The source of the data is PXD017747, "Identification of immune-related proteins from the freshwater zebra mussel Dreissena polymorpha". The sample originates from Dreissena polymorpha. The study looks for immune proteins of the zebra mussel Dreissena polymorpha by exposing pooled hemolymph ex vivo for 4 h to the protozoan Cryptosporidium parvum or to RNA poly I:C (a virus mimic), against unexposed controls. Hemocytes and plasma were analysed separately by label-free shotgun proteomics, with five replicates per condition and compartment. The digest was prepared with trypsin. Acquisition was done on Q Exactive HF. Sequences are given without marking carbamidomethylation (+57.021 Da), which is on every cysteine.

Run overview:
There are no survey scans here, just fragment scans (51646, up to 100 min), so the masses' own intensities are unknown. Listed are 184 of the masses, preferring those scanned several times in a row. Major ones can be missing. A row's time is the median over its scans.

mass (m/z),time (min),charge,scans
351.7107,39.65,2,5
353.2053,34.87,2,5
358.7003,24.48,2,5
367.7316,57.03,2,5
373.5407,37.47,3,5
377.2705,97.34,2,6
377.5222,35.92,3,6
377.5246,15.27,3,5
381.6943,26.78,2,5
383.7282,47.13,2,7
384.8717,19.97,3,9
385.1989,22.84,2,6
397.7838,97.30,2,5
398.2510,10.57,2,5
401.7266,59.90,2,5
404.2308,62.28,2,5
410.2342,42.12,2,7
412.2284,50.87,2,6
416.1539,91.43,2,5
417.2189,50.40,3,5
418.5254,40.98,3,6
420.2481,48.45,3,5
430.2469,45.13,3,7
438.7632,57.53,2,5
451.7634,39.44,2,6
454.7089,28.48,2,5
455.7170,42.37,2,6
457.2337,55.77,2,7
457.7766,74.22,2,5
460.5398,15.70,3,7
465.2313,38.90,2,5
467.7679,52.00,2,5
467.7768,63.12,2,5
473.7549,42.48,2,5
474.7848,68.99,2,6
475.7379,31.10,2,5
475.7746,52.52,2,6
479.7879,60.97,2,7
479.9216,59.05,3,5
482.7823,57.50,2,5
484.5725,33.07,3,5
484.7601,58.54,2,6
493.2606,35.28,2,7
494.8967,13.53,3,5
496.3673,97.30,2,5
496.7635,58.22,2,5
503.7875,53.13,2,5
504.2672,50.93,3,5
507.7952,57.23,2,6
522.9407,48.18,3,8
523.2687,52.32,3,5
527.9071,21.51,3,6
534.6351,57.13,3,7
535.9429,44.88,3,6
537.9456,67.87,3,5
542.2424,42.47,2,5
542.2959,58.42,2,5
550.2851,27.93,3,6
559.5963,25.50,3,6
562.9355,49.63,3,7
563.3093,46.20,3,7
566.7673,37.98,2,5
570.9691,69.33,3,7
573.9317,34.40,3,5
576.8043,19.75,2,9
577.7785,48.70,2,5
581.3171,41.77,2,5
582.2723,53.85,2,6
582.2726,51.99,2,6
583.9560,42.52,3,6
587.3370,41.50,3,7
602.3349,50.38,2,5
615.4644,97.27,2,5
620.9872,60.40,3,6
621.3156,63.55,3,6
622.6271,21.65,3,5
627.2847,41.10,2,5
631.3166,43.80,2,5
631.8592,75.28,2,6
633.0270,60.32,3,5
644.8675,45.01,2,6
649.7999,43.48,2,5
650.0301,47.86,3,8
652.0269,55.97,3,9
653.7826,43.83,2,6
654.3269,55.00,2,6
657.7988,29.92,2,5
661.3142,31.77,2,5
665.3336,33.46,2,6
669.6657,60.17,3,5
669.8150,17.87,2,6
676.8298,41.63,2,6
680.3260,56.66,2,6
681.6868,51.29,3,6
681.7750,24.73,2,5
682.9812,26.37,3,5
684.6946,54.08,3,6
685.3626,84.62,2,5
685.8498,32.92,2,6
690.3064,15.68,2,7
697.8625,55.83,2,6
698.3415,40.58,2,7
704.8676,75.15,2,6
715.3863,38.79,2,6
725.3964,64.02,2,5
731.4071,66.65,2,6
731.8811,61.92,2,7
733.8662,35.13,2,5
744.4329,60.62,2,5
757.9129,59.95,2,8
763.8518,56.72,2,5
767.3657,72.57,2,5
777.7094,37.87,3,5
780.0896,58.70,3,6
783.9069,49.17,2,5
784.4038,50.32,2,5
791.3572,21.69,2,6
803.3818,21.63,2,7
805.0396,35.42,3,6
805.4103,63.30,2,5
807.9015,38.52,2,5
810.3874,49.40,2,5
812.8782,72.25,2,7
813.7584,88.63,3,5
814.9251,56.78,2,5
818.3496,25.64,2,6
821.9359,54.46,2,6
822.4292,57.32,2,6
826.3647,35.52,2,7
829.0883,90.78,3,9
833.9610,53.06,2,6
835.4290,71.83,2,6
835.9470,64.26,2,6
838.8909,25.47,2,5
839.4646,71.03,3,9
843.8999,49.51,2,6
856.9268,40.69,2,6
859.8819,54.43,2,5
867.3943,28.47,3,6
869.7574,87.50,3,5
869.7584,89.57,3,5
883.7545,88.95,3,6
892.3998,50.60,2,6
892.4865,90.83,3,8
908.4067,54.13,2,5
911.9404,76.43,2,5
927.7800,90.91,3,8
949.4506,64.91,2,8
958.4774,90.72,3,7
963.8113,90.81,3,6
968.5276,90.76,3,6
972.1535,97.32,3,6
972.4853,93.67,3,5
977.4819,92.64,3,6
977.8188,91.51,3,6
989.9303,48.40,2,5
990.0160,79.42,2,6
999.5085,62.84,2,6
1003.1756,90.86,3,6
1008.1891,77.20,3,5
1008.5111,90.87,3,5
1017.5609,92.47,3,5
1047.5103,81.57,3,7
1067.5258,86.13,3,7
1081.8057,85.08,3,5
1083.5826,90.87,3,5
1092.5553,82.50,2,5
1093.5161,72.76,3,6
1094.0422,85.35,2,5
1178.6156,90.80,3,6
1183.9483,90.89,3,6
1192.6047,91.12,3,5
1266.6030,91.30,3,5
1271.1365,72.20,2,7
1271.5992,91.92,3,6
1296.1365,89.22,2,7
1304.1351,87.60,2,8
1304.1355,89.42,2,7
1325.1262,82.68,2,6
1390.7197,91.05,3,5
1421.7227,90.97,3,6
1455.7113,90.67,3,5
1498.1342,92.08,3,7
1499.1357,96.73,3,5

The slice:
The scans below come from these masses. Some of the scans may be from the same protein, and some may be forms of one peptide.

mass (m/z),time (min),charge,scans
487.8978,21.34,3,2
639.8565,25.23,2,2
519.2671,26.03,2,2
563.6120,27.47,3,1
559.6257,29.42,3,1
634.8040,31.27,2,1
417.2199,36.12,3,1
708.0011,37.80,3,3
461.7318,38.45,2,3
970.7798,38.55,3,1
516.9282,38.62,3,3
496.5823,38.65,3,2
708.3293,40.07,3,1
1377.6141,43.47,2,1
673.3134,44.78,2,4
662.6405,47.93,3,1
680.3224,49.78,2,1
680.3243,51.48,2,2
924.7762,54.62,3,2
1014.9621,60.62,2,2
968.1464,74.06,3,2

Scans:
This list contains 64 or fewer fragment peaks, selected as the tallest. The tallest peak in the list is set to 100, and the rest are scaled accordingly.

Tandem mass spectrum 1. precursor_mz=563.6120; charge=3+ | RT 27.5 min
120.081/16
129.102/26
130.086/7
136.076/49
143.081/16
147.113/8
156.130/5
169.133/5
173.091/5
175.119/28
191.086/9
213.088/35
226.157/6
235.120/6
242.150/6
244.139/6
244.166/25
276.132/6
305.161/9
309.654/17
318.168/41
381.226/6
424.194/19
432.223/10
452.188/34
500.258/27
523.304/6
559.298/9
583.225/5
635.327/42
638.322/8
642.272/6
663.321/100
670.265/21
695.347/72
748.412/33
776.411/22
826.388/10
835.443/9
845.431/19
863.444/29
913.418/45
Peak assignments:
b6+: 663.32
y7+: 695.35
imm Y: 136.08
y9+: 913.42
a6+: 635.33
a7+: 748.41
b8+: 863.44
b5+: 500.26
y1-H2O+: 129.10
y2+: 244.17
b7+: 776.41
b8-H2O+: 845.43
internal-AA: 143.08
b8++: 432.22
y8+: 826.39
a8+: 835.44
y1+: 147.11
y6+: 638.32
y1-NH3+: 130.09
y3+: 381.23
internal-HP: 235.12
y5+: 523.30
y2-H2O+: 226.16
b2+: 244.14
Assignment: SRAQGYISMGDAAHPK (confidence 99%)
Source protein: Uncharacterized protein (DPMN_121836, A0A9D4GNJ1)

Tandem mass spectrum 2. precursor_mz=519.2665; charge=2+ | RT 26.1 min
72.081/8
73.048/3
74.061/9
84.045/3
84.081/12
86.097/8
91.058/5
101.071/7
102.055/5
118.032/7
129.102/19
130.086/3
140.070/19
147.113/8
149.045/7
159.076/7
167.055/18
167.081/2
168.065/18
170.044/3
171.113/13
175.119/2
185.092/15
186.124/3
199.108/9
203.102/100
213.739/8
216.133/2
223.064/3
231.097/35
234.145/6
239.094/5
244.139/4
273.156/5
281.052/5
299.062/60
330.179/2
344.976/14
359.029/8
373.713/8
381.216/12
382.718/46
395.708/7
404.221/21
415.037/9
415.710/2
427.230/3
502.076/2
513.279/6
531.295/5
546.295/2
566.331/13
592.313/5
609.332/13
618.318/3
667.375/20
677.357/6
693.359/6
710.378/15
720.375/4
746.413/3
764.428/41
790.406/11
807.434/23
Peak assignments:
a2+: 203.10
b2+: 231.10
y7+: 807.43
y7++: 404.22
y1-H2O+: 129.10
y6+: 710.38
y5+: 609.33
imm K-NH3: 84.08
y3+: 381.22
y7-NH3+: 790.41
a1+: 74.06
y1+: 147.11
y7-NH3++: 395.71
y2+: 234.15
y6-NH3+: 693.36
y5-NH3+: 592.31
imm E: 102.06
internal-PTGK(carb): 427.23
imm E-H2O: 84.05
y1-NH3+: 130.09
internal-TGK(carb): 330.18
y2-H2O+: 216.13
Assignment: TEPTGK(carb)FSK (confidence 90%)
Source protein: Uncharacterized protein (DPMN_121836, A0A9D4GNJ1)

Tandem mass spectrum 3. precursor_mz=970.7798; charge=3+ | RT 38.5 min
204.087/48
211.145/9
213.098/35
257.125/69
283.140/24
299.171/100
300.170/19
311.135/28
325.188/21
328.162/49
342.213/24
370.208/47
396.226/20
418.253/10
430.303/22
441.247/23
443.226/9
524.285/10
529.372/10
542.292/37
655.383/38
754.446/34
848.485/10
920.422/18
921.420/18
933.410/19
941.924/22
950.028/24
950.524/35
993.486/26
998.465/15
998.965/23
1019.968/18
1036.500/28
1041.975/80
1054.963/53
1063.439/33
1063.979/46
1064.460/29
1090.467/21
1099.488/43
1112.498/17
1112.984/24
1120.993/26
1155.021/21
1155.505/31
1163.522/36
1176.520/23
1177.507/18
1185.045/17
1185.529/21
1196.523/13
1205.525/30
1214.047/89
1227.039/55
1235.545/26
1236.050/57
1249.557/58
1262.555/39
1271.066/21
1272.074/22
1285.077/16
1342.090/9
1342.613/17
Peak assignments: nothing assigned
Assignment: no reliable match

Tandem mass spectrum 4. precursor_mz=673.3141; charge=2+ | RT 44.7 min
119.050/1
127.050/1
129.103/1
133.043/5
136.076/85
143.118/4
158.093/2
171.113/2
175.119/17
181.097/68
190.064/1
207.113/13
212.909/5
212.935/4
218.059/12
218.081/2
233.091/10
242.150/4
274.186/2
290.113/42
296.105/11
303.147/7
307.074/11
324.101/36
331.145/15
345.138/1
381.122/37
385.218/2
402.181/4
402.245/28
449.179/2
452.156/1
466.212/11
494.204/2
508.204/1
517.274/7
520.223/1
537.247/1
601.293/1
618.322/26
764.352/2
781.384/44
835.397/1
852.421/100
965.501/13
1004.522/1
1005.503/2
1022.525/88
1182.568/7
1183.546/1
Peak assignments:
y7+: 852.42
y9+: 1022.53
imm Y: 136.08
y6+: 781.38
b3+: 381.12
b2+: 324.10
y3+: 402.25
y5+: 618.32
y1+: 175.12
internal-CGI: 331.15
y8+: 965.50
internal-CG: 218.06
a4+: 466.21
a2+: 296.11
y10+: 1182.57
y4+: 517.27
imm C(cam): 133.04
internal-CGIA: 402.18
internal-GIA: 242.15
internal-GI-CO: 143.12
y2+: 274.19
y1-NH3+: 158.09
internal-GI: 171.11
y9-NH3+: 1005.50
y3-NH3+: 385.22
y6-NH3+: 764.35
b4+: 494.20
y9-H2O+: 1004.52
y7-NH3+: 835.40
y5-NH3+: 601.29
internal-TDQ: 345.14
internal-YTDQ: 508.20
internal-CG-CO: 190.06
Assignment: YCGIAYTDQVR (confidence 99%)
Source protein: Uncharacterized protein (DPMN_121836, A0A9D4GNJ1)

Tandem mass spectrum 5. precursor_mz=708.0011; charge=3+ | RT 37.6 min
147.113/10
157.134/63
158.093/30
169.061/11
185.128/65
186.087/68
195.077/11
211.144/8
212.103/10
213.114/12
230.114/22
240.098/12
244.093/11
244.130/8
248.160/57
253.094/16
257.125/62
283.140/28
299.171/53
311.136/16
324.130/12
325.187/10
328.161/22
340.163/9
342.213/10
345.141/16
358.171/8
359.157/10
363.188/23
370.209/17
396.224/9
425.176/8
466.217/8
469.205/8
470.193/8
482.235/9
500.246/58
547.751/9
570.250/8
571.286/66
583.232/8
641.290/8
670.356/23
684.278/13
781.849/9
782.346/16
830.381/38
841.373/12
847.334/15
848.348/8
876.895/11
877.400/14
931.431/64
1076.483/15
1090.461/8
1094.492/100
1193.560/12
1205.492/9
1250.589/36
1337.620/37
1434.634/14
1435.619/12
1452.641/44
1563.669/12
Peak assignments:
y9+: 1094.49
internal-AN: 186.09
y5+: 571.29
b2+: 185.13
y8+: 931.43
a2+: 157.13
internal-ANA: 257.13
y4+: 500.25
y2+: 248.16
b3+: 299.17
b14+: 1452.64
y7+: 830.38
y12+: 1337.62
y11+: 1250.59
internal-AN-CO: 158.09
b7+: 670.36
y3+: 363.19
internal-TQ: 230.11
internal-ANAA: 328.16
b4+: 370.21
internal-HD: 253.09
internal-TQD: 345.14
y14-NH3++: 782.35
y9-H2O+: 1076.48
b14-H2O+: 1434.63
y16++ 13C: 877.40
y14-NH3+: 1563.67
y10+: 1193.56
y15++: 841.37
internal-AHD: 324.13
b14-NH3+: 1435.62
internal-QD: 244.09
y16++: 876.90
internal-TQ-H2O: 212.10
y1+: 147.11
a4+: 342.21
internal-DSGV: 359.16
y14-H2O++: 781.85
y4-H2O+: 482.24
y9++: 547.75
internal-NAAT: 358.17
y8++: 466.22
internal-AAT: 244.13
internal-AHDT: 425.18
Assignment: IANAATQDSGVYTCVAHDTK (confidence 99%)
Source protein: Uncharacterized protein (DPMN_121836, A0A9D4GNJ1)

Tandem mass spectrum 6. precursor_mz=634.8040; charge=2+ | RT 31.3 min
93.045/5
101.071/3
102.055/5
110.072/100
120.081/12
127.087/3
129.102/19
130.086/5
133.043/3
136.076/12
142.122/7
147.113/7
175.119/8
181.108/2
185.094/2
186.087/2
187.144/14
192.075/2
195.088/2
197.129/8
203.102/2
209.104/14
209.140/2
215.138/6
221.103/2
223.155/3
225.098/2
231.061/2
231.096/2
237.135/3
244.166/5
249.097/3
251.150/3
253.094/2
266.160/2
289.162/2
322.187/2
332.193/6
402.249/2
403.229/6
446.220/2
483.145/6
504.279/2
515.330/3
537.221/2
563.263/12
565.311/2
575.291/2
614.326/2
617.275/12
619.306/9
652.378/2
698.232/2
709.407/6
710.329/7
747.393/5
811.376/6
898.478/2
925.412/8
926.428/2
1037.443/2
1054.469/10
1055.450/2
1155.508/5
Peak assignments:
y1-H2O+: 129.10
a2+: 187.14
y5+: 563.26
imm F: 120.08
y9+: 1054.47
b2-H2O+: 197.13
y8+: 925.41
y1+: 147.11
y6+: 710.33
y4+: 403.23
b2+: 215.14
y3+: 332.19
y7+: 811.38
imm E: 102.06
y1-NH3+: 130.09
y10+: 1155.51
imm Q: 101.07
imm C(cam): 133.04
y9-NH3+: 1037.44
Assignment: ITENTFCAGQK (confidence 99%)
Source protein: a variant or close relative of Uncharacterized protein (DPMN_121836, A0A9D4GNJ1)

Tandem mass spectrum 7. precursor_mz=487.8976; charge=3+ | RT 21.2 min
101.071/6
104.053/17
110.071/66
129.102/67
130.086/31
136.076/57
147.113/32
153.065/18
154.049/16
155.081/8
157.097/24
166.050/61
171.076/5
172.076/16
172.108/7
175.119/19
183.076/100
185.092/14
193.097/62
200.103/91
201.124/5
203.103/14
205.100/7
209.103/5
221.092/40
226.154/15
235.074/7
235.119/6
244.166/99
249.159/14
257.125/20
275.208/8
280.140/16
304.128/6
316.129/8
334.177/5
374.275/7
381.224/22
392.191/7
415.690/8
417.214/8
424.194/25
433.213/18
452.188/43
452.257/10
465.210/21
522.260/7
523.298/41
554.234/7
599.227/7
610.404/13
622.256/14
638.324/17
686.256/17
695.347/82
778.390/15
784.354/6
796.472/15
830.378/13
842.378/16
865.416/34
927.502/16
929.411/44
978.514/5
Against scan 1, the neutral mass is about 227.14 Da lighter. Recurring here: that scan's y1+, y2+, y3+, y5+, y6+ and y7+.
Peak assignments:
b2-NH3+: 183.08
y2+: 244.17
b2+: 200.10
y7+: 695.35
y1-H2O+: 129.10
imm H: 110.07
internal-GY-CO: 193.10
imm Y: 136.08
y9+: 929.41
y5+: 523.30
internal-GY: 221.09
y9-CH4SO+: 865.42
y1+: 147.11
y1-NH3+: 130.09
y3+: 381.22
y9++: 465.21
b3+: 257.13
y9-CH4SO++: 433.21
imm M: 104.05
y6+: 638.32
internal-AAH: 280.14
y8+: 842.38
y2-H2O+: 226.15
y4+: 452.26
internal-SM(ox): 235.07
a2+: 172.11
internal-HP: 235.12
imm Q: 101.07
internal-IS: 201.12
internal-GYI: 334.18
internal-AH: 209.10
Assignment: AQGYISM(ox)GDAAHPK (confidence 99%)
Source protein: Uncharacterized protein (DPMN_121836, A0A9D4GNJ1)
Probable second peptide in the scan: AQTTMMADHVVKK [z=3] - y2+ 275.21, y3+ 374.28, y5+ 610.40, y7+ 796.47, y8+ 927.50

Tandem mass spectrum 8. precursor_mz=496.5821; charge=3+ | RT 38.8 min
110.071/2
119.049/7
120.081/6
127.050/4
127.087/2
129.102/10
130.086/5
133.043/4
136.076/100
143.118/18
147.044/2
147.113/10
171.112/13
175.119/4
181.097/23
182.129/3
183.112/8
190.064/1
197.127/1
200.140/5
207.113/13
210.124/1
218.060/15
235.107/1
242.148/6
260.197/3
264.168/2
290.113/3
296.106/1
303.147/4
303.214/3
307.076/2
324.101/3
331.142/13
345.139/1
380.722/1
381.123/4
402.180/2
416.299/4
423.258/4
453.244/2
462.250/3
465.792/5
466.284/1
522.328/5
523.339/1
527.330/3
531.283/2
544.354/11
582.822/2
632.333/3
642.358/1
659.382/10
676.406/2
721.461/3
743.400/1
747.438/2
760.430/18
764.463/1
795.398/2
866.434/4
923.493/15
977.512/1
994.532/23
Compared with scan 4, the neutral mass is about 142.11 Da heavier. Shared peaks include scan 4's b2+ and b3+. Moved by the same mass: scan 4's y2+ to 416.30 (y3+ here), y3+ to 544.35 (y4+ here), y4+ to 659.38 (y5+ here), y5+ to 760.43 (y6+ here), y6+ to 923.49 (y7+ here).
Peak assignments:
imm Y: 136.08
y8+: 994.53
internal-GI-CO: 143.12
y6+: 760.43
y7+: 923.49
internal-CG: 218.06
internal-CGI: 331.14
internal-AY-CO: 207.11
internal-GI: 171.11
y4+: 544.35
y1+: 147.11
y5+: 659.38
y1-H2O+: 129.10
internal-GIA: 242.15
y1-NH3+: 130.09
y3-NH3++: 200.14
y3+: 416.30
b3+: 381.12
imm C(cam): 133.04
b2+: 324.10
y7++: 462.25
y4-NH3+: 527.33
y10++: 582.82
internal-CGIA: 402.18
y4-NH3++: 264.17
y7-H2O++: 453.24
a2+: 296.11
internal-CG-CO: 190.06
y8-NH3+: 977.51
y6++: 380.72
internal-AY: 235.11
internal-TDQ: 345.14
y5-NH3+: 642.36
y6-NH3+: 743.40
Assignment: YCGIAYTDQVR(me)K (confidence 70%)
Source protein: Uncharacterized protein (DPMN_121836, A0A9D4GNJ1), if the peptide is right

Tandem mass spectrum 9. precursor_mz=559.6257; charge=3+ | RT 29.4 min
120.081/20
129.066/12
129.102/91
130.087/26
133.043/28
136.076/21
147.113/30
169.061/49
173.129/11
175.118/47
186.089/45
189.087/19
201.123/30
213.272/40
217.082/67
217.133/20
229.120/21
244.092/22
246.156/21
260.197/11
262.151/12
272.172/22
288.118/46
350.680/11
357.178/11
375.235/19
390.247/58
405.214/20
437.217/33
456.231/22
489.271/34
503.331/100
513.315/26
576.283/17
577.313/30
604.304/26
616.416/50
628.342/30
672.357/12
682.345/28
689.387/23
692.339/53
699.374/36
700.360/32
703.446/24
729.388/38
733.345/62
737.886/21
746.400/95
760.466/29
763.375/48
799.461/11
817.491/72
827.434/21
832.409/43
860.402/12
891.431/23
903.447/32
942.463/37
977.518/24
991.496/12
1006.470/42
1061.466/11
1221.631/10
Peak assignments:
y4+: 503.33
y13++: 746.40
y1-H2O+: 129.10
y8+: 817.49
y3+: 390.25
y5+: 616.42
b2-NH3+: 169.06
b2+: 186.09
y9++: 489.27
b6+: 700.36
y1+: 147.11
y7+: 760.47
imm C(cam): 133.04
b6-H2O+: 682.35
y1-NH3+: 130.09
y9+: 977.52
y6+: 703.45
y12++: 689.39
b4+: 456.23
y13-NH3++: 737.89
imm F: 120.08
a6+: 672.36
b6++: 350.68
b10+: 1061.47
y11+: 1221.63
Assignment: GQNRPFCGGSLISRK (confidence 99%)
Source protein: Uncharacterized protein (DPMN_121836, A0A9D4GNJ1)
Probable second peptide in the scan: IDQADAM(ox)IAR [z=2] - y1+ 175.12, b2+ 229.12, y2+ 246.16, b3+ 357.18, y5+ 577.31, y6+ 692.34, y7+ 763.38, y9+ 1006.47

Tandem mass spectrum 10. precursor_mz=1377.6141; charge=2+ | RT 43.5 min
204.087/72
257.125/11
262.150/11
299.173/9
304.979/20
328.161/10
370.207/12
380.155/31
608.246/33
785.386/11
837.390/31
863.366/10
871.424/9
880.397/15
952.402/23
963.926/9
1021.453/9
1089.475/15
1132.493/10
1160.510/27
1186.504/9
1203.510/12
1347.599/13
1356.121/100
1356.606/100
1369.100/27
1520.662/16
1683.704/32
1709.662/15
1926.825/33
Peak assignments: nothing assigned
Assignment: no reliable match

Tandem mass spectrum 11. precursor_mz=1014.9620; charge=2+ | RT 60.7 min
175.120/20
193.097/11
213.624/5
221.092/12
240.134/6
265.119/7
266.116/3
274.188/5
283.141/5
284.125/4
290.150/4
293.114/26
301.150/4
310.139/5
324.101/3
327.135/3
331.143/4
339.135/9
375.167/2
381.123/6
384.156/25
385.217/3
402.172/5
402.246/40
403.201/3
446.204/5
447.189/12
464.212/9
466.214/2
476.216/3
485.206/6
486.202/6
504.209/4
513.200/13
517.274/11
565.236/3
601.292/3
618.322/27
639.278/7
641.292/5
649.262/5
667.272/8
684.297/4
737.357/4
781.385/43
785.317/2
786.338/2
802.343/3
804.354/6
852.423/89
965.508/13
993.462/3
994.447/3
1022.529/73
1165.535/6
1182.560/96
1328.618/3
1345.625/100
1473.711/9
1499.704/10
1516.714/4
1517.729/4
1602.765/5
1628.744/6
Against scan 4, the neutral mass is about 683.30 Da heavier. Shared peaks include scan 4's y3+, y4+, y5+, y6+, y7+, y8+, y9+ and y10+.
Peak assignments:
y11+: 1345.63
y10+: 1182.56
y7+: 852.42
y9+: 1022.53
y6+: 781.39
y3+: 402.25
y5+: 618.32
internal-YE: 293.11
b3+: 384.16
y1+: 175.12
y8+: 965.51
b4+: 513.20
b2+: 221.09
y4+: 517.27
a2+: 193.10
y12-NH3+: 1499.70
internal-YEK(carb): 464.21
b5-NH3+: 667.27
internal-YT: 265.12
y10-NH3+: 1165.54
internal-YCG: 381.12
y13-NH3+: 1628.74
a4+: 485.21
y2+: 274.19
internal-YEK(carb)-H2O: 446.20
internal-EK(carb)-H2O: 283.14
y12+ 13C: 1517.73
y12+: 1516.71
internal-CGI: 331.14
internal-EK(carb): 301.15
b5+: 684.30
internal-YY: 327.14
y5-NH3+: 601.29
internal-YC: 324.10
y3-NH3+: 385.22
Assignment: GYYEK(carb)YCGIAYTDQVR (confidence 90%)
Source protein: Uncharacterized protein (DPMN_121836, A0A9D4GNJ1)

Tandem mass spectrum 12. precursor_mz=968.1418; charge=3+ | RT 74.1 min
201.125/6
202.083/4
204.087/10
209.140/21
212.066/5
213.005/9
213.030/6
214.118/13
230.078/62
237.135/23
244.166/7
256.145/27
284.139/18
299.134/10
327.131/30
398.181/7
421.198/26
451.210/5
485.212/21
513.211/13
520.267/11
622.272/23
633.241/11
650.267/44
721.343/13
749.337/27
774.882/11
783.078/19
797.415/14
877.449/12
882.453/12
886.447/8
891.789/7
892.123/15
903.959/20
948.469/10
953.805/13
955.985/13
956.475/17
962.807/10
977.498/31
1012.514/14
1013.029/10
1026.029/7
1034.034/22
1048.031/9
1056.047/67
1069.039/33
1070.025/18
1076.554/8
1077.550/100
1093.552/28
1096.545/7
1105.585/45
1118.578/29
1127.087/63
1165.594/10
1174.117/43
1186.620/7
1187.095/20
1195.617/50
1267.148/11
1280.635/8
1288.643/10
Peak assignments:
y19++: 1077.55
y20++: 1127.09
b2+: 230.08
y21++: 1195.62
b5+: 650.27
y19-NH3++: 1069.04
y17++: 977.50
b3+: 327.13
y20-NH3++: 1118.58
y10+: 1093.55
internal-PW-CO: 256.15
b6+: 749.34
internal-PWH: 421.20
a5+: 622.27
internal-HV: 237.14
y18++: 1034.03
internal-HV-CO: 209.14
a4+: 485.21
y16++: 903.96
y21-NH3++: 1187.10
internal-PW: 284.14
y23+++ 13C: 892.12
b4+: 513.21
a6+: 721.34
y14++: 774.88
b5-NH3+: 633.24
internal-PWHV: 520.27
y22++: 1288.64
a3+: 299.13
y23+++: 891.79
internal-NPW: 398.18
y21-H2O++: 1186.62
internal-SL: 201.13
b2-H2O+: 212.07
a2+: 202.08
Assignment: DNPWHVSLFSK(carb)GQNRPFCGGSLISR (confidence 40%)
Source protein: Uncharacterized protein (DPMN_121836, A0A9D4GNJ1), if the peptide is right

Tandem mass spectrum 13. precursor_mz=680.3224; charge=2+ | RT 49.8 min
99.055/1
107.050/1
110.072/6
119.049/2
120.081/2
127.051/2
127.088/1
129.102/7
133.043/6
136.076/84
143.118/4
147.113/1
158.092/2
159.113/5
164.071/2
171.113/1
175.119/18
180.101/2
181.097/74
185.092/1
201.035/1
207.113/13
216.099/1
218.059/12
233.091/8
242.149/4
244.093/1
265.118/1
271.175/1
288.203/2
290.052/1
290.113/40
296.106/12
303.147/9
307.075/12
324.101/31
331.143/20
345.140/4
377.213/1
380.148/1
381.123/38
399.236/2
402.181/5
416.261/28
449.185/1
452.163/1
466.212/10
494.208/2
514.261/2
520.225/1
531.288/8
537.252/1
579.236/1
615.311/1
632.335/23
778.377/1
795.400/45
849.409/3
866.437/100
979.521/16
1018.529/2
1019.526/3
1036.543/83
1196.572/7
Peak assignments: nothing assigned
Assignment: none found

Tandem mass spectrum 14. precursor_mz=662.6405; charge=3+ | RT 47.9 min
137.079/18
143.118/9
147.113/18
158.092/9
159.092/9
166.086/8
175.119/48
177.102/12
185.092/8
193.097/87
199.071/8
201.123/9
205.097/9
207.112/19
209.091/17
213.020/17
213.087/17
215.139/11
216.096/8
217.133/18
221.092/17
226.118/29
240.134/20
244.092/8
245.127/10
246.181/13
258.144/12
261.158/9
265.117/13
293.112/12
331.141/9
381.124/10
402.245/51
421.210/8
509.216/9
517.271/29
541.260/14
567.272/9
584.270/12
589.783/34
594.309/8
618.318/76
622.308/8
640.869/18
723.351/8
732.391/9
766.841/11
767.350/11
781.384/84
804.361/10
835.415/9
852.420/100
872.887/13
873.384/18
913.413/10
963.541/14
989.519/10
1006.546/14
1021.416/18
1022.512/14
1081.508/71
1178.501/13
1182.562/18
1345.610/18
Compared with scan 11, this peptide measures about 43.01 Da lighter. Shared peaks include that scan's y3+, y4+, y5+, y6+, y7+, y9+, y10+ and y11+.
Peak assignments:
y7+: 852.42
a2+: 193.10
y6+: 781.38
y5+: 618.32
y3+: 402.25
y1+: 175.12
y4+: 517.27
internal-EK-H2O: 240.13
y10+: 1182.56
b8+: 1021.42
y11+: 1345.61
b2+: 221.09
y9+: 1022.51
internal-YT: 265.12
internal-YE: 293.11
internal-EK: 258.14
internal-YYEK: 584.27
b6+: 804.36
internal-YCG: 381.12
y1-NH3+: 158.09
internal-KYCG: 509.22
internal-CGI: 331.14
internal-DQ: 244.09
internal-YEK: 421.21
internal-DQ-CO: 216.10
Assignment: GYYEKYCGIAYTDQVR (confidence 99%)
Source protein: Uncharacterized protein (DPMN_121836, A0A9D4GNJ1)

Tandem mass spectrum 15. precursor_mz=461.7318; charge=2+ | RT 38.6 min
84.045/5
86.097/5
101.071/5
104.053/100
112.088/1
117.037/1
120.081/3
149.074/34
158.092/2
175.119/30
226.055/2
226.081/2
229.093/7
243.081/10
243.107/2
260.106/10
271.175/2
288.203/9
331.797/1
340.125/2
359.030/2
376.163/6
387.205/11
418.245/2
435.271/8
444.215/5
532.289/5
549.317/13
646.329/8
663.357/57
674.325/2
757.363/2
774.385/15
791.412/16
Peak assignments:
imm M: 104.05
y5+: 663.36
y1+: 175.12
y6+: 791.41
y6-NH3+: 774.39
y4+: 549.32
b2+: 260.11
b2-NH3+: 243.08
y2+: 288.20
y3+: 435.27
y5-NH3+: 646.33
internal-NN: 229.09
internal-NNF: 376.16
imm L/I: 86.10
imm Q: 101.07
imm Q-NH3: 84.05
y4-NH3+: 532.29
imm F: 120.08
y3-NH3+: 418.25
y2-NH3+: 271.18
y1-NH3+: 158.09
internal-QN: 243.11
imm R-NH3: 112.09
Assignment: MQNNFLR (confidence 99%)
Source protein: Uncharacterized protein (DPMN_121836, A0A9D4GNJ1)

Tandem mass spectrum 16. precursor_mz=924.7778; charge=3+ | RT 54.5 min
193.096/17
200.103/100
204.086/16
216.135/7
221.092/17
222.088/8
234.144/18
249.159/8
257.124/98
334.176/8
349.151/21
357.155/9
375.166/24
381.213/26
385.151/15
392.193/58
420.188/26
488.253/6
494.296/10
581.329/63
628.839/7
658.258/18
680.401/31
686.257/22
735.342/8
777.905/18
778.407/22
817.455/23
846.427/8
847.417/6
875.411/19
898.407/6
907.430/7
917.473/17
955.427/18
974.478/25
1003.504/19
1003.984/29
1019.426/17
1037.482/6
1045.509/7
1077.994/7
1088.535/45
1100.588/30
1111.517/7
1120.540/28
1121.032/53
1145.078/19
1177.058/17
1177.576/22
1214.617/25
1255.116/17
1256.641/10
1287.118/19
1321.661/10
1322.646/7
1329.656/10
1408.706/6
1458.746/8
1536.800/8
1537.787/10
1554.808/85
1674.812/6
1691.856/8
Compared with scan 7, the neutral mass is about 1310.64 Da heavier. The peaks in common include scan 7's b2+ and b3+. Moved by the same mass, divided by the ion's charge: scan 7's y2+ to 1554.81 (y13+ here), y3+ to 1691.86 (y14+ here), y9++ to 1120.54 (y20++ here).
Peak assignments:
b2+: 200.10
b3+: 257.12
y13+: 1554.81
y5+: 581.33
a4+: 392.19
y20++ 13C: 1121.03
y20-CH4SO++: 1088.54
y6+: 680.40
y9+: 1100.59
y20++: 1120.54
y3+: 381.21
b4+: 420.19
y7+: 817.46
y13++ 13C: 778.41
internal-QGY: 349.15
y23++: 1287.12
y18++: 1003.50
y2+: 234.14
y13++: 777.91
y23-CH4SO++: 1255.12
y16++: 917.47
internal-GY-CO: 193.10
internal-GY: 221.09
y13-NH3+: 1537.79
y11+: 1329.66
y4+: 494.30
y14+: 1691.86
y13-H2O+: 1536.80
y14++: 846.43
internal-GYI: 334.18
y2-H2O+: 216.14
y20-H2O++: 1111.52
Assignment: AQGYISM(ox)GDAAHPKDNPWHVSLFSK (confidence 99%)
Source protein: Uncharacterized protein (DPMN_121836, A0A9D4GNJ1)

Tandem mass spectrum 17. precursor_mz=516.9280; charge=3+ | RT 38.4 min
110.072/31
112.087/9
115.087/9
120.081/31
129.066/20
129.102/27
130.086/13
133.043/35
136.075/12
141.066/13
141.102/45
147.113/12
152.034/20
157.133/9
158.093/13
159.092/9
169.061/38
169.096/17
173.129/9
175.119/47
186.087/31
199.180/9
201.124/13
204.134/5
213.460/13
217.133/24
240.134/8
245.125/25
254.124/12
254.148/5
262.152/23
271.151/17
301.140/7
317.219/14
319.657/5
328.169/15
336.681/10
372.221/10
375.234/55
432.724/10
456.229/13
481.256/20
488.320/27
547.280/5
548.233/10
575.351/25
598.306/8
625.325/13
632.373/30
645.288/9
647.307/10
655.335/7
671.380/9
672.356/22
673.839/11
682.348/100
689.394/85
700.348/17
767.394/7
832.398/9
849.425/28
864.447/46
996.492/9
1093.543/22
Against scan 9, this peptide measures about 128.09 Da lighter. Recurring here: scan 9's b2+, b4+ and b6+. Moved by the same mass: scan 9's y3+ to 262.15 (y2+ here), y4+ to 375.23 (y3+ here), y5+ to 488.32 (y4+ here), y6+ to 575.35 (y5+ here), y7+ to 632.37 (y6+ here).
Peak assignments:
y12++: 682.35
y7+: 689.39
y3+: 375.23
y1+: 175.12
b2-NH3+: 169.06
imm C(cam): 133.04
b2+: 186.09
imm F: 120.08
y6+: 632.37
y8+: 849.43
y4+: 488.32
y2-NH3+: 245.13
y5+: 575.35
y2+: 262.15
a6+: 672.36
y10+: 1093.54
internal-NR: 271.15
b6+: 700.35
y11++: 625.33
b4+: 456.23
internal-SL: 201.12
a2+: 158.09
y12-NH3++: 673.84
internal-SL-CO: 173.13
y7-H2O+: 671.38
imm R-NH3: 112.09
y8-NH3+: 832.40
y9+: 996.49
y10++: 547.28
Assignment: GQNRPFCGGSLISR (confidence 99%)
Source protein: Uncharacterized protein (DPMN_121836, A0A9D4GNJ1)

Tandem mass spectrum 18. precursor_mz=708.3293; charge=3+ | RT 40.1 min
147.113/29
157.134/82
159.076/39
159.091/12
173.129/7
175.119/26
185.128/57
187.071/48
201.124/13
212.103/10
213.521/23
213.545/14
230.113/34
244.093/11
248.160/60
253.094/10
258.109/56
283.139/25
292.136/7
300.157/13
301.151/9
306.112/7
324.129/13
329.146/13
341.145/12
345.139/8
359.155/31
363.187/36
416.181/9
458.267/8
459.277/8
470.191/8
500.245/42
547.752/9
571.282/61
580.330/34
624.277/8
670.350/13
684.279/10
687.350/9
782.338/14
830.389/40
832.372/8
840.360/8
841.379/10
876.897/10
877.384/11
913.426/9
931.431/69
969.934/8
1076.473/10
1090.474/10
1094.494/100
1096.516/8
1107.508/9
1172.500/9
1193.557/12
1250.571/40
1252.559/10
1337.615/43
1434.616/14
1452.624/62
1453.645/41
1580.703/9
Compared with scan 5, the neutral mass is about 0.98 Da heavier. Shared peaks include scan 5's y8+, y9+, y9++, y10+, y11+, y12+, y15++ and y16++. Shifted by that mass: that scan's b3+ to 300.16, b14+ to 1453.65.
Peak assignments:
y9+: 1094.49
a2+: 157.13
y8+: 931.43
y13+: 1452.62
y5+: 571.28
y2+: 248.16
b2+: 185.13
internal-AN(deam)A: 258.11
internal-AN(deam): 187.07
y12+: 1337.62
y4+: 500.25
b14+: 1453.65
y11+: 1250.57
y7+: 830.39
internal-AN(deam)-CO: 159.08
y3+: 363.19
internal-TQ: 230.11
internal-N(deam)AAT: 359.16
y1+: 147.11
internal-ATQ-H2O: 283.14
y13-H2O+: 1434.62
y14-NH3++: 782.34
y6+: 670.35
internal-AHD: 324.13
internal-AN(deam)AA: 329.15
b3+: 300.16
y10+: 1193.56
internal-QD: 244.09
internal-TQ-H2O: 212.10
y9-H2O+: 1076.47
y16++: 876.90
internal-HD: 253.09
y15++: 841.38
internal-ATQD: 416.18
y9++: 547.75
y8-H2O+: 913.43
y14+: 1580.70
internal-ATQ: 301.15
internal-TQD: 345.14
y18++: 969.93
y15-H2O++: 832.37
Assignment: IAN(deam)AATQDSGVYTCVAHDTK (confidence 99%)
Source protein: Uncharacterized protein (DPMN_121836, A0A9D4GNJ1)

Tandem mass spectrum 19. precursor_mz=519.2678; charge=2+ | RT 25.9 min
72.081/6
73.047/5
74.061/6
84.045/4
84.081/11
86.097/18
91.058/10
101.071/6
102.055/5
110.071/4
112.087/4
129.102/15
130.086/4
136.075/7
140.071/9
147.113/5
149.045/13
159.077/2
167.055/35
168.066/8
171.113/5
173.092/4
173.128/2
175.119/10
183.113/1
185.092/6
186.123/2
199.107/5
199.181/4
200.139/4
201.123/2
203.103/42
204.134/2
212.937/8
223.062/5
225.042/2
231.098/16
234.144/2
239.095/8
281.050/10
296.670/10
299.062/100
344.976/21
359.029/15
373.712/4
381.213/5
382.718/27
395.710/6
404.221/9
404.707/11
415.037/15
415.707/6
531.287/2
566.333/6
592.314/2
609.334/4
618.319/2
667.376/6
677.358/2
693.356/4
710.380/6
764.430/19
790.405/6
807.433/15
Same precursor as scan 2 and at about the same time. The peaks in common include scan 2's b2+, y1+, y2+, y3+, y5+, y6+, y7+ and y7++.
Peak assignments:
a2+: 203.10
b2+: 231.10
y1-H2O+: 129.10
y7+: 807.43
imm K-NH3: 84.08
y7++: 404.22
y6+: 710.38
a1+: 74.06
y7-NH3++: 395.71
y7-NH3+: 790.41
y1+: 147.11
y3+: 381.21
imm E: 102.06
imm E-H2O: 84.05
y6-NH3+: 693.36
y1-NH3+: 130.09
y5+: 609.33
y2+: 234.14
Assignment: TEPTGK(carb)FSK (confidence 90%)
Source protein: Uncharacterized protein (DPMN_121836, A0A9D4GNJ1)

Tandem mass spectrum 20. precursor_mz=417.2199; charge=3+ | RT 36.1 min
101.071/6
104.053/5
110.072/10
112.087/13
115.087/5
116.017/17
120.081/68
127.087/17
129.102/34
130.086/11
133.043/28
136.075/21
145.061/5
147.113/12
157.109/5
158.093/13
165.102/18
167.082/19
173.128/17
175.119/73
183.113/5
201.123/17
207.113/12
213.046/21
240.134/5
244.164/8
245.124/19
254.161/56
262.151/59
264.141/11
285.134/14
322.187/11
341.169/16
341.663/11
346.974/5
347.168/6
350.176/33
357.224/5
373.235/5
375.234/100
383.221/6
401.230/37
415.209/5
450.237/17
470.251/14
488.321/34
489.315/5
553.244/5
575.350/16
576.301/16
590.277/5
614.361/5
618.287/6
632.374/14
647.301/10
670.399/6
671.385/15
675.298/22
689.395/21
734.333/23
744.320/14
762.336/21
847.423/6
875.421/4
Relative to scan 17, the neutral mass is about 299.12 Da lighter. The peaks in common include that scan's y1+, y2+, y3+, y4+, y5+, y6+ and y7+. Shifted by that mass: scan 17's b6+ to 401.23 (b3+ here).
Peak assignments:
y3+: 375.23
y1+: 175.12
imm F: 120.08
y2+: 262.15
b2+: 254.16
b3+: 401.23
y4+: 488.32
imm C(cam): 133.04
b6+: 675.30
b7+: 762.34
y7+: 689.40
y2-NH3+: 245.12
internal-SL: 201.12
internal-SL-CO: 173.13
y5+: 575.35
y7-H2O+: 671.39
b7-H2O+: 744.32
y6+: 632.37
y1-NH3+: 158.09
imm R-NH3: 112.09
b3-H2O+: 383.22
a8+: 847.42
b5+: 618.29
internal-SL-H2O: 183.11
a3+: 373.24
y1-H2O+: 157.11
internal-GS: 145.06
y6-H2O+: 614.36
y3-H2O+: 357.22
b8+: 875.42
Assignment: RPFCGGSLISR (confidence 99%)
Source protein: Uncharacterized protein (DPMN_121836, A0A9D4GNJ1)

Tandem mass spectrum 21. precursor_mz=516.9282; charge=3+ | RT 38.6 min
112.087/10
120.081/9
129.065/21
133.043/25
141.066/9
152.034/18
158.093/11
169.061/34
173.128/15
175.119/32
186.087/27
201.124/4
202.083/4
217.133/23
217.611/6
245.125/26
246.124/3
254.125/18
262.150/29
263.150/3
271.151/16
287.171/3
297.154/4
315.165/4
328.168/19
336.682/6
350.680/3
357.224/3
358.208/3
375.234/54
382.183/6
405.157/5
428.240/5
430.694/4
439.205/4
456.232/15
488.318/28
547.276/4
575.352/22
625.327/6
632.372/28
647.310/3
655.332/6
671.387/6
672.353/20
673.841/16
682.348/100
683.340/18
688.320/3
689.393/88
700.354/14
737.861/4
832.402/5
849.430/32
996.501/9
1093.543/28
Same precursor as scan 17 and at about the same time. Shared peaks include that scan's y6+, y7+, y8+, y9+, y10+, y10++, y11++ and y12++.
Peak assignments:
y12++: 682.35
y7+: 689.39
y3+: 375.23
b2-NH3+: 169.06
y8+: 849.43
y1+: 175.12
y2+: 262.15
y10+: 1093.54
y6+: 632.37
y4+: 488.32
b2+: 186.09
y2-NH3+: 245.13
imm C(cam): 133.04
y5+: 575.35
a6+: 672.35
internal-NR: 271.15
y12-NH3++: 673.84
b4+: 456.23
internal-SL-CO: 173.13
b6+: 700.35
a2+: 158.09
imm R-NH3: 112.09
imm F: 120.08
y9+: 996.50
y11++: 625.33
y7-H2O+: 671.39
a4+: 428.24
internal-PFC: 405.16
y8-NH3+: 832.40
internal-GGSL: 315.17
internal-GGS: 202.08
b4-NH3+: 439.21
y10++: 547.28
internal-SL: 201.12
y13-NH3++: 737.86
b7++: 430.69
y3-NH3+: 358.21
y3-H2O+: 357.22
b6++: 350.68
Assignment: GQNRPFCGGSLISR (confidence 99%)
Source protein: Uncharacterized protein (DPMN_121836, A0A9D4GNJ1)

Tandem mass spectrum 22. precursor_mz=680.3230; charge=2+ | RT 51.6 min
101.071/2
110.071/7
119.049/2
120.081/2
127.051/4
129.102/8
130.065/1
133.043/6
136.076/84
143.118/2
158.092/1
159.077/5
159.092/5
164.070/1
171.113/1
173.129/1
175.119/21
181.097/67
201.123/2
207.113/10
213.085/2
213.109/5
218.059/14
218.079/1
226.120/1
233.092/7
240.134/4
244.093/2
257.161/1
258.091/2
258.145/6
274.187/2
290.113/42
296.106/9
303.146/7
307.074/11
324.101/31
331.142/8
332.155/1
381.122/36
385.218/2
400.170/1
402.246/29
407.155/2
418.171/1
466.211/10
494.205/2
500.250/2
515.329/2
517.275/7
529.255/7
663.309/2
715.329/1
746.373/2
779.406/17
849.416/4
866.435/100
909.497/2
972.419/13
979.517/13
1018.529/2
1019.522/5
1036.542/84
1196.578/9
Peak assignments: nothing assigned
Assignment: no reliable match

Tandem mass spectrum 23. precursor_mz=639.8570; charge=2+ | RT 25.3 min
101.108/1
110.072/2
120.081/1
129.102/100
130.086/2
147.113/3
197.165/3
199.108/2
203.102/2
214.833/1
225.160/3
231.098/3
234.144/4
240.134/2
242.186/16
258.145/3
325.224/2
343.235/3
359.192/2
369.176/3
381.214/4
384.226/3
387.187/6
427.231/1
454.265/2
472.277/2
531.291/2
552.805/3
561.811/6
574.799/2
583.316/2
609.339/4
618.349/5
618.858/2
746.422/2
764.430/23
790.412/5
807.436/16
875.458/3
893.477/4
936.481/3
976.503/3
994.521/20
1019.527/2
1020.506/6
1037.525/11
Against scan 19, this peptide measures about 241.18 Da heavier. The peaks in common include that scan's y1+, y2+, y3+, y5+ and y7+. Moved by the same mass: that scan's b2+ to 472.28 (b4+ here).
Peak assignments:
y1-H2O+: 129.10
y7+: 807.44
b2+: 242.19
y9+: 1037.53
y9-NH3+: 1020.51
y7-NH3+: 790.41
y2+: 234.14
y5+: 609.34
y3+: 381.21
b3+: 343.24
b2-NH3+: 225.16
y1+: 147.11
y8+: 936.48
y10++: 583.32
b3-H2O+: 325.22
b4+: 472.28
y9-H2O+: 1019.53
y1-NH3+: 130.09
internal-KTE: 359.19
y10-NH3++: 574.80
b4-H2O+: 454.27
imm K: 101.11
internal-PTGK(carb): 427.23
imm F: 120.08
Assignment: IKTEPTGK(carb)FSK (confidence 90%)
Source protein: Uncharacterized protein (DPMN_121836, A0A9D4GNJ1)

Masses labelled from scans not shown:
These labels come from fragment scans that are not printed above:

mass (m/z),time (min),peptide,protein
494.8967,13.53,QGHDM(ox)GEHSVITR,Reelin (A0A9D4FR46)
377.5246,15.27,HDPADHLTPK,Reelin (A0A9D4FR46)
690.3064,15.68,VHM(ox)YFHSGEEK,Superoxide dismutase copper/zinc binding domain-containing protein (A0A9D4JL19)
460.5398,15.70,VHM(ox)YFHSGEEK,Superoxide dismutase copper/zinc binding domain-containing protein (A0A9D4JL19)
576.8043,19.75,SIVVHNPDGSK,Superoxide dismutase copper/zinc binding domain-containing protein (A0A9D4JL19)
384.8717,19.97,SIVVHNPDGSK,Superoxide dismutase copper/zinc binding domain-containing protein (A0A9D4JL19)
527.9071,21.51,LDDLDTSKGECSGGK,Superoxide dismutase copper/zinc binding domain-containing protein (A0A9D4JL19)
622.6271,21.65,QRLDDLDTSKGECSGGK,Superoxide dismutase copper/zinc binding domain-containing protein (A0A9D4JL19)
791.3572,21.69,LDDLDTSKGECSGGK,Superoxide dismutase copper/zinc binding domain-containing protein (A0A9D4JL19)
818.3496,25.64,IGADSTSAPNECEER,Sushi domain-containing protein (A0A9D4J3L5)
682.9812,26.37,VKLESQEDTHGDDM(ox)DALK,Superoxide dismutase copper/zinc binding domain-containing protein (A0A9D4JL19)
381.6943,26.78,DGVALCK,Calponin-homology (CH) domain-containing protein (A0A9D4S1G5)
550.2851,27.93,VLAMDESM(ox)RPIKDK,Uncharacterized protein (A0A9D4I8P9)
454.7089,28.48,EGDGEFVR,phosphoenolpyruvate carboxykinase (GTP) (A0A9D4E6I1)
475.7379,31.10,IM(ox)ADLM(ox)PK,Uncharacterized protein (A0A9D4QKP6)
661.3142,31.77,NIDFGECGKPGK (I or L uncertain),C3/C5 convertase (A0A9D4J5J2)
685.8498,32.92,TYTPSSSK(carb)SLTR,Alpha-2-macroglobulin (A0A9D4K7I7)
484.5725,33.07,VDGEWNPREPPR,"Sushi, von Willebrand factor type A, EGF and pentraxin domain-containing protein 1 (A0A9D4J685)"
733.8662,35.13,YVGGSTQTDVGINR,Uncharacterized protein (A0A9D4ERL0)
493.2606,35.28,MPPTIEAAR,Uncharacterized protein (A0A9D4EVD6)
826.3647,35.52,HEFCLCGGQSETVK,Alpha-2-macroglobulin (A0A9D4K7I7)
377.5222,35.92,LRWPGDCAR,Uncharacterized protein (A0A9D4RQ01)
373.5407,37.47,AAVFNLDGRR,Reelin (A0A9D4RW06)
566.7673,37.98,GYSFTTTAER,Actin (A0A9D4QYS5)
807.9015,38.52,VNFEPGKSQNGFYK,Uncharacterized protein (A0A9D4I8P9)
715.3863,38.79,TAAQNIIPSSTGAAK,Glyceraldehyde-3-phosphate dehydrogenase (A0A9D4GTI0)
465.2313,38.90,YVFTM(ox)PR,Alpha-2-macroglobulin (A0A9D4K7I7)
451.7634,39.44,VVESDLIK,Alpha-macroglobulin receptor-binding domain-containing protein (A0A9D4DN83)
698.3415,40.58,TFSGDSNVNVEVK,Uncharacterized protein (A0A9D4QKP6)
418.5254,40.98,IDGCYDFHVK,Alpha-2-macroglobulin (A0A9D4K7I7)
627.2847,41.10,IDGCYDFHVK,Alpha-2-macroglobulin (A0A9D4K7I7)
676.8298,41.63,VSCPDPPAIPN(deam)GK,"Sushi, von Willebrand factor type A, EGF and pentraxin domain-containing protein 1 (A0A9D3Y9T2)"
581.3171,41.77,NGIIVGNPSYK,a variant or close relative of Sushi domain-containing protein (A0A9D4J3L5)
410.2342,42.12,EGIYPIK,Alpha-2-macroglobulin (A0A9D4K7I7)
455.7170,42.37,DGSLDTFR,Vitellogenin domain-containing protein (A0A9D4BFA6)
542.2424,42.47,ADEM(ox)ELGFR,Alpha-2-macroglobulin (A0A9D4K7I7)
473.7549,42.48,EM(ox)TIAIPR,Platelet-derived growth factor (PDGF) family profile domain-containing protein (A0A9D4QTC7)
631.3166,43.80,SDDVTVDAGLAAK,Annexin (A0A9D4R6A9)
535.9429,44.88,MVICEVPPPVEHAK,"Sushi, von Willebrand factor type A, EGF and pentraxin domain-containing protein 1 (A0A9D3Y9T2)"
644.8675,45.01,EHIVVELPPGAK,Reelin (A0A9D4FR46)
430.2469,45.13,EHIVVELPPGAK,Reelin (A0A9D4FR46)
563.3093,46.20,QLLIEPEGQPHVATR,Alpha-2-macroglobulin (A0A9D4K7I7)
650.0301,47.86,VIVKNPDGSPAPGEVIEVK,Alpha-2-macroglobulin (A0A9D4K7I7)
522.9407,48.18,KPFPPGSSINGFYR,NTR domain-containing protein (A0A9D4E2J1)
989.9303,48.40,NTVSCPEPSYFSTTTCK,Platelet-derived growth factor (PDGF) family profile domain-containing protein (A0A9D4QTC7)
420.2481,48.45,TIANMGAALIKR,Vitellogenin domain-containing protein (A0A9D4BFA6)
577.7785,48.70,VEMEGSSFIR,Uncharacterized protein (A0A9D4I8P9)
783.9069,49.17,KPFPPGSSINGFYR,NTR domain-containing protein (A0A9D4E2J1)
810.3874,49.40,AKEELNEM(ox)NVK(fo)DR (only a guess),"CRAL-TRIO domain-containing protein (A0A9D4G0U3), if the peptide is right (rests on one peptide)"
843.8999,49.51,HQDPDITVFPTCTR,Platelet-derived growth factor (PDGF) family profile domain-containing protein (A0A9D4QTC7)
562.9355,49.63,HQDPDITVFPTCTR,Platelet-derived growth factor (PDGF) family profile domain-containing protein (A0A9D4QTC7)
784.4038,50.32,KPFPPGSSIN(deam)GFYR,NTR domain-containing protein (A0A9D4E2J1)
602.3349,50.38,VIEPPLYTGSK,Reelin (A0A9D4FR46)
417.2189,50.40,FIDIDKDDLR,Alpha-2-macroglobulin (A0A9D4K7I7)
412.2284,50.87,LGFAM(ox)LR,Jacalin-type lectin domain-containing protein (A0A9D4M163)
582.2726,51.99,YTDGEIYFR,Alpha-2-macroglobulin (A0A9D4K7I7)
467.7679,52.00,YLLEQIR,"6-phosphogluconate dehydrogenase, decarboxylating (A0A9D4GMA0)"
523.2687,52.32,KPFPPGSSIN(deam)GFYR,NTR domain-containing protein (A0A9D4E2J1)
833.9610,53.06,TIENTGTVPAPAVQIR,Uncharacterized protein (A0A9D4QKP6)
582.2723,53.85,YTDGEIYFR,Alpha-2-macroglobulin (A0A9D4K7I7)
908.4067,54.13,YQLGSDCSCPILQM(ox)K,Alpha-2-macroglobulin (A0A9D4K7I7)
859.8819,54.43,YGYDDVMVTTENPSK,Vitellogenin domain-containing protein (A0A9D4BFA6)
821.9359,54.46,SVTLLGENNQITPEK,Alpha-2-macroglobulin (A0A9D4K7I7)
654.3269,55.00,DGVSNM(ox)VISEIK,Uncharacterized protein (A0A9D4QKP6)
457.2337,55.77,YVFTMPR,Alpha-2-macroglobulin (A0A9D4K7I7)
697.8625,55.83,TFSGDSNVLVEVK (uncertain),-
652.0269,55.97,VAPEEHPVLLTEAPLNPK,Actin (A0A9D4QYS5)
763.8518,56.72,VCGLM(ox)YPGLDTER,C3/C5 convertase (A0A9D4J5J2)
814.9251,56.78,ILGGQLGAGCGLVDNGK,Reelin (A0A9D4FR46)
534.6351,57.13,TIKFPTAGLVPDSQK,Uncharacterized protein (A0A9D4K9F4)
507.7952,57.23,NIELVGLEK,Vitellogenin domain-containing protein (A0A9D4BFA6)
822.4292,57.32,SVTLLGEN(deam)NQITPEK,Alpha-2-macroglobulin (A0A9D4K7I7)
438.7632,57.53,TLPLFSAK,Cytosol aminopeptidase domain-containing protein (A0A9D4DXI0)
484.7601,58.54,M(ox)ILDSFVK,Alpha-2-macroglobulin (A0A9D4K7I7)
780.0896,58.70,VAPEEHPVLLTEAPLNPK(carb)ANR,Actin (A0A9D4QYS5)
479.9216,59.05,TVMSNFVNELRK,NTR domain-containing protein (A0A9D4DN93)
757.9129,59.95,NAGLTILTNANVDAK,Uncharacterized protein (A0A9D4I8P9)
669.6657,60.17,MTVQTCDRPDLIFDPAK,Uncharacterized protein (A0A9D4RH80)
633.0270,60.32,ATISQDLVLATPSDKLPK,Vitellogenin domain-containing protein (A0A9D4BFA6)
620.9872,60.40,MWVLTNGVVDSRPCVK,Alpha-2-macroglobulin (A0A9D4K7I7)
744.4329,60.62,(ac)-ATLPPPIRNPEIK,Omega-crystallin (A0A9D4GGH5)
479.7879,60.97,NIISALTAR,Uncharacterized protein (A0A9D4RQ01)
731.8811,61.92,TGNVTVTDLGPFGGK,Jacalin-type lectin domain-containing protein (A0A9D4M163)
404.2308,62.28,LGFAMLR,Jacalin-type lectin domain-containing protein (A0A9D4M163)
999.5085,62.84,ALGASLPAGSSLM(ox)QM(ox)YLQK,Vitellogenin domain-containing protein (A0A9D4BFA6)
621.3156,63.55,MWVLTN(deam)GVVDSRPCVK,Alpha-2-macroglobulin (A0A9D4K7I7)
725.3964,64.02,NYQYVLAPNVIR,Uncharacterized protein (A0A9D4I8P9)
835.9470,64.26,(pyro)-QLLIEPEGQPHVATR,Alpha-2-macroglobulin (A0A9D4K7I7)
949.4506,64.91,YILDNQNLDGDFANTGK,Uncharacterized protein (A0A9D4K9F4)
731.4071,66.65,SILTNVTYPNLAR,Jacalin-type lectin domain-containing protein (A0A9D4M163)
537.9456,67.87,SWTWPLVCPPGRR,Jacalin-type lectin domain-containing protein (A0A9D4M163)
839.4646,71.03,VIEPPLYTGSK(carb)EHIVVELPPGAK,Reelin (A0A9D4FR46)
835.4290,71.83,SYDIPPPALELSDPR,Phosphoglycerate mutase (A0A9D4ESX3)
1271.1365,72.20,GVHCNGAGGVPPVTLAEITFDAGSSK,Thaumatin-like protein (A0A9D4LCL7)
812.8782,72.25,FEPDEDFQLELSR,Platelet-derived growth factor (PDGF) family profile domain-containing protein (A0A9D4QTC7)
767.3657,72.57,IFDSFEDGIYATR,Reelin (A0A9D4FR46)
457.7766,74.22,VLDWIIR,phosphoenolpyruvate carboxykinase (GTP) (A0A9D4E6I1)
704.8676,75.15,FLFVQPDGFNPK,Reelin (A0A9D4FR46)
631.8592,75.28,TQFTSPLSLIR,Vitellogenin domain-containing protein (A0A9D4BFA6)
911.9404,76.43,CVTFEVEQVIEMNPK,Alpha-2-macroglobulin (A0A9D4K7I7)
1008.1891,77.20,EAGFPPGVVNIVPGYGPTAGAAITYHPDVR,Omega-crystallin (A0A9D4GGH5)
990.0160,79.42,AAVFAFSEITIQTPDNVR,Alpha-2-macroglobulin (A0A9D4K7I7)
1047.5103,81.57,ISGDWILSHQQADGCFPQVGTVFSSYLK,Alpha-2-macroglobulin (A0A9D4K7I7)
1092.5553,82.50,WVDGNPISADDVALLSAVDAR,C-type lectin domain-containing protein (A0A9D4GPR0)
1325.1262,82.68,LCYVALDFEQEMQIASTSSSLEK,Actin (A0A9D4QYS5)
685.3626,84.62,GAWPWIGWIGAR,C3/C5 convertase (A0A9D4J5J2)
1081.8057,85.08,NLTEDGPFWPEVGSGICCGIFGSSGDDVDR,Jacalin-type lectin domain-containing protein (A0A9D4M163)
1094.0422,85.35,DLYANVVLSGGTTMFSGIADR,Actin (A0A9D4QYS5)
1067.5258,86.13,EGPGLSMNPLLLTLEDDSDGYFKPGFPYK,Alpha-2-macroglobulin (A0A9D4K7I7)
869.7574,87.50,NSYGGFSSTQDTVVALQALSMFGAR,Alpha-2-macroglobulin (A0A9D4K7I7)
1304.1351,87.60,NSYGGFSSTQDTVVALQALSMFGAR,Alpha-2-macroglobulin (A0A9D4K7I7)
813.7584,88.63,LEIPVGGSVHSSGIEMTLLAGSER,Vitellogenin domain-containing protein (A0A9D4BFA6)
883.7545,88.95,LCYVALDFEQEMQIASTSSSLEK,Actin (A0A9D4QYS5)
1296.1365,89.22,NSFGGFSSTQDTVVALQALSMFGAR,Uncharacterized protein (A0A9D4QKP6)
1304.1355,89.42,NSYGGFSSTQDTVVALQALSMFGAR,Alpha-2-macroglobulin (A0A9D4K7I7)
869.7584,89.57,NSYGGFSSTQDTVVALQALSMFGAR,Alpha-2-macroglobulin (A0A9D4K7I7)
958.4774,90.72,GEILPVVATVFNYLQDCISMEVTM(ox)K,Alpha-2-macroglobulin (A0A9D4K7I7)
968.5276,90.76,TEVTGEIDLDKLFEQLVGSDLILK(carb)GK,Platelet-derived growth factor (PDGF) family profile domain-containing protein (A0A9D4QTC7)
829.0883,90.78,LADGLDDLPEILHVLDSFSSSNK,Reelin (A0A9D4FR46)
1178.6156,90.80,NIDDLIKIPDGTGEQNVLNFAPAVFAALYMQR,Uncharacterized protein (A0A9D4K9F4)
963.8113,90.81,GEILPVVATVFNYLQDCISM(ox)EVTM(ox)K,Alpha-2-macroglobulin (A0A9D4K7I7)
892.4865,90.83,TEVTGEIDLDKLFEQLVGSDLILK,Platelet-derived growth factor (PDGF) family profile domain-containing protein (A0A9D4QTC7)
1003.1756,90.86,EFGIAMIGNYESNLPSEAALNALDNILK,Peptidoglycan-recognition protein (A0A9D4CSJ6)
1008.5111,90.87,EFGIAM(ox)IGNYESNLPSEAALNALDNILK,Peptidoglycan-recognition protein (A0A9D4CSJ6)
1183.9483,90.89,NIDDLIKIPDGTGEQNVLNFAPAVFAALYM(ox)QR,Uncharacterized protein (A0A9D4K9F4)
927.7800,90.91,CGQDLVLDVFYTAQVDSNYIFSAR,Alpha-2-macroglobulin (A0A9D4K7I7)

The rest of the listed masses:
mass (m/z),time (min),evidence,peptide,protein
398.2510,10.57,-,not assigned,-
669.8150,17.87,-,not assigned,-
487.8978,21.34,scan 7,AQGYISM(ox)GDAAHPK,Uncharacterized protein (A0A9D4GNJ1)
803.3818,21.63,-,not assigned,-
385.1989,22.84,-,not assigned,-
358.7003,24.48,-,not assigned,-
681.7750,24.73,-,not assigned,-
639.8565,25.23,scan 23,IKTEPTGK(carb)FSK,Uncharacterized protein (A0A9D4GNJ1)
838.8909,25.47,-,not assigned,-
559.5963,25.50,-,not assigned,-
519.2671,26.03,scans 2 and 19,TEPTGK(carb)FSK,Uncharacterized protein (A0A9D4GNJ1)
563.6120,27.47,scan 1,SRAQGYISMGDAAHPK,Uncharacterized protein (A0A9D4GNJ1)
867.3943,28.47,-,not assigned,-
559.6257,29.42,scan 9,GQNRPFCGGSLISRK,Uncharacterized protein (A0A9D4GNJ1)
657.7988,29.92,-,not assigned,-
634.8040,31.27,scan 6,ITENTFCAGQK,a variant or close relative of Uncharacterized protein (A0A9D4GNJ1)
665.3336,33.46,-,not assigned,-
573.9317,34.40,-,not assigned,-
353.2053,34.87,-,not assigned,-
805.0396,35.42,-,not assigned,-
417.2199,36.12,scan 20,RPFCGGSLISR,Uncharacterized protein (A0A9D4GNJ1)
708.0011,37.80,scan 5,IANAATQDSGVYTCVAHDTK,Uncharacterized protein (A0A9D4GNJ1)
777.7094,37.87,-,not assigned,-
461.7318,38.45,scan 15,MQNNFLR,Uncharacterized protein (A0A9D4GNJ1)
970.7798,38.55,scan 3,not assigned,-
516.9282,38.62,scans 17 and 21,GQNRPFCGGSLISR,Uncharacterized protein (A0A9D4GNJ1)
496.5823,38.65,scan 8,YCGIAYTDQVR(me)K (uncertain),"Uncharacterized protein (A0A9D4GNJ1), if the peptide is right"
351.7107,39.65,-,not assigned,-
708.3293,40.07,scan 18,IAN(deam)AATQDSGVYTCVAHDTK,Uncharacterized protein (A0A9D4GNJ1)
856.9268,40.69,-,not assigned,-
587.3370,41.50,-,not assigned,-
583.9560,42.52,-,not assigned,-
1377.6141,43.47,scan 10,not assigned,-
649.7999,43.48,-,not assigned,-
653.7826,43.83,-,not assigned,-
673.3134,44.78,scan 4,YCGIAYTDQVR,Uncharacterized protein (A0A9D4GNJ1)
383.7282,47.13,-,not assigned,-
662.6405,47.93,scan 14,GYYEKYCGIAYTDQVR,Uncharacterized protein (A0A9D4GNJ1)
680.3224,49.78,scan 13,not assigned,-
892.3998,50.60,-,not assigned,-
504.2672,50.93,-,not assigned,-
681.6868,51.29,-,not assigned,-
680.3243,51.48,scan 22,not assigned,-
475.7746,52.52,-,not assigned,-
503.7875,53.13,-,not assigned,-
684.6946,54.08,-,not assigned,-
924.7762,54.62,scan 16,AQGYISM(ox)GDAAHPKDNPWHVSLFSK,Uncharacterized protein (A0A9D4GNJ1)
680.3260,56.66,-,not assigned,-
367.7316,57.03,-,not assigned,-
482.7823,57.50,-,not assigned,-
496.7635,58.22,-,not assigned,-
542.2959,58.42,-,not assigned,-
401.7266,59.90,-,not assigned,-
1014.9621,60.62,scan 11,GYYEK(carb)YCGIAYTDQVR,Uncharacterized protein (A0A9D4GNJ1)
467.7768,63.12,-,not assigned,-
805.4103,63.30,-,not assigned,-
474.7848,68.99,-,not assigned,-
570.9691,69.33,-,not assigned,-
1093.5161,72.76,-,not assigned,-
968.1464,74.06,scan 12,DNPWHVSLFSK(carb)GQNRPFCGGSLISR (only a guess),"Uncharacterized protein (A0A9D4GNJ1), if the peptide is right"
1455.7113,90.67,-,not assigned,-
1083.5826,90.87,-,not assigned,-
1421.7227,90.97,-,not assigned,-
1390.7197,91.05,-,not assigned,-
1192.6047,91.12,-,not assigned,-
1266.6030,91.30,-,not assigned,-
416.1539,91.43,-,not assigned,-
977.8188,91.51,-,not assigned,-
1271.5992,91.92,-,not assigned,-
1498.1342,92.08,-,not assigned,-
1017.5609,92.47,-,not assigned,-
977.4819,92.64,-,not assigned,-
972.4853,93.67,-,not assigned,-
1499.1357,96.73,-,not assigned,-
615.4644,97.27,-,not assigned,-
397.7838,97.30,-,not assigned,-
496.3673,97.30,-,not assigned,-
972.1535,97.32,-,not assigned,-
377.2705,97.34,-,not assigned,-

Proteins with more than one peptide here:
- Scans 1, 2, 4, 5, 6, 7, 9, 11, 14, 15, 16, 17, 18, 19, 20, 21 and 23: 13 peptides of Uncharacterized protein (DPMN_121836, A0A9D4GNJ1) or of its close relatives. Scans 8 and 12 may belong here too.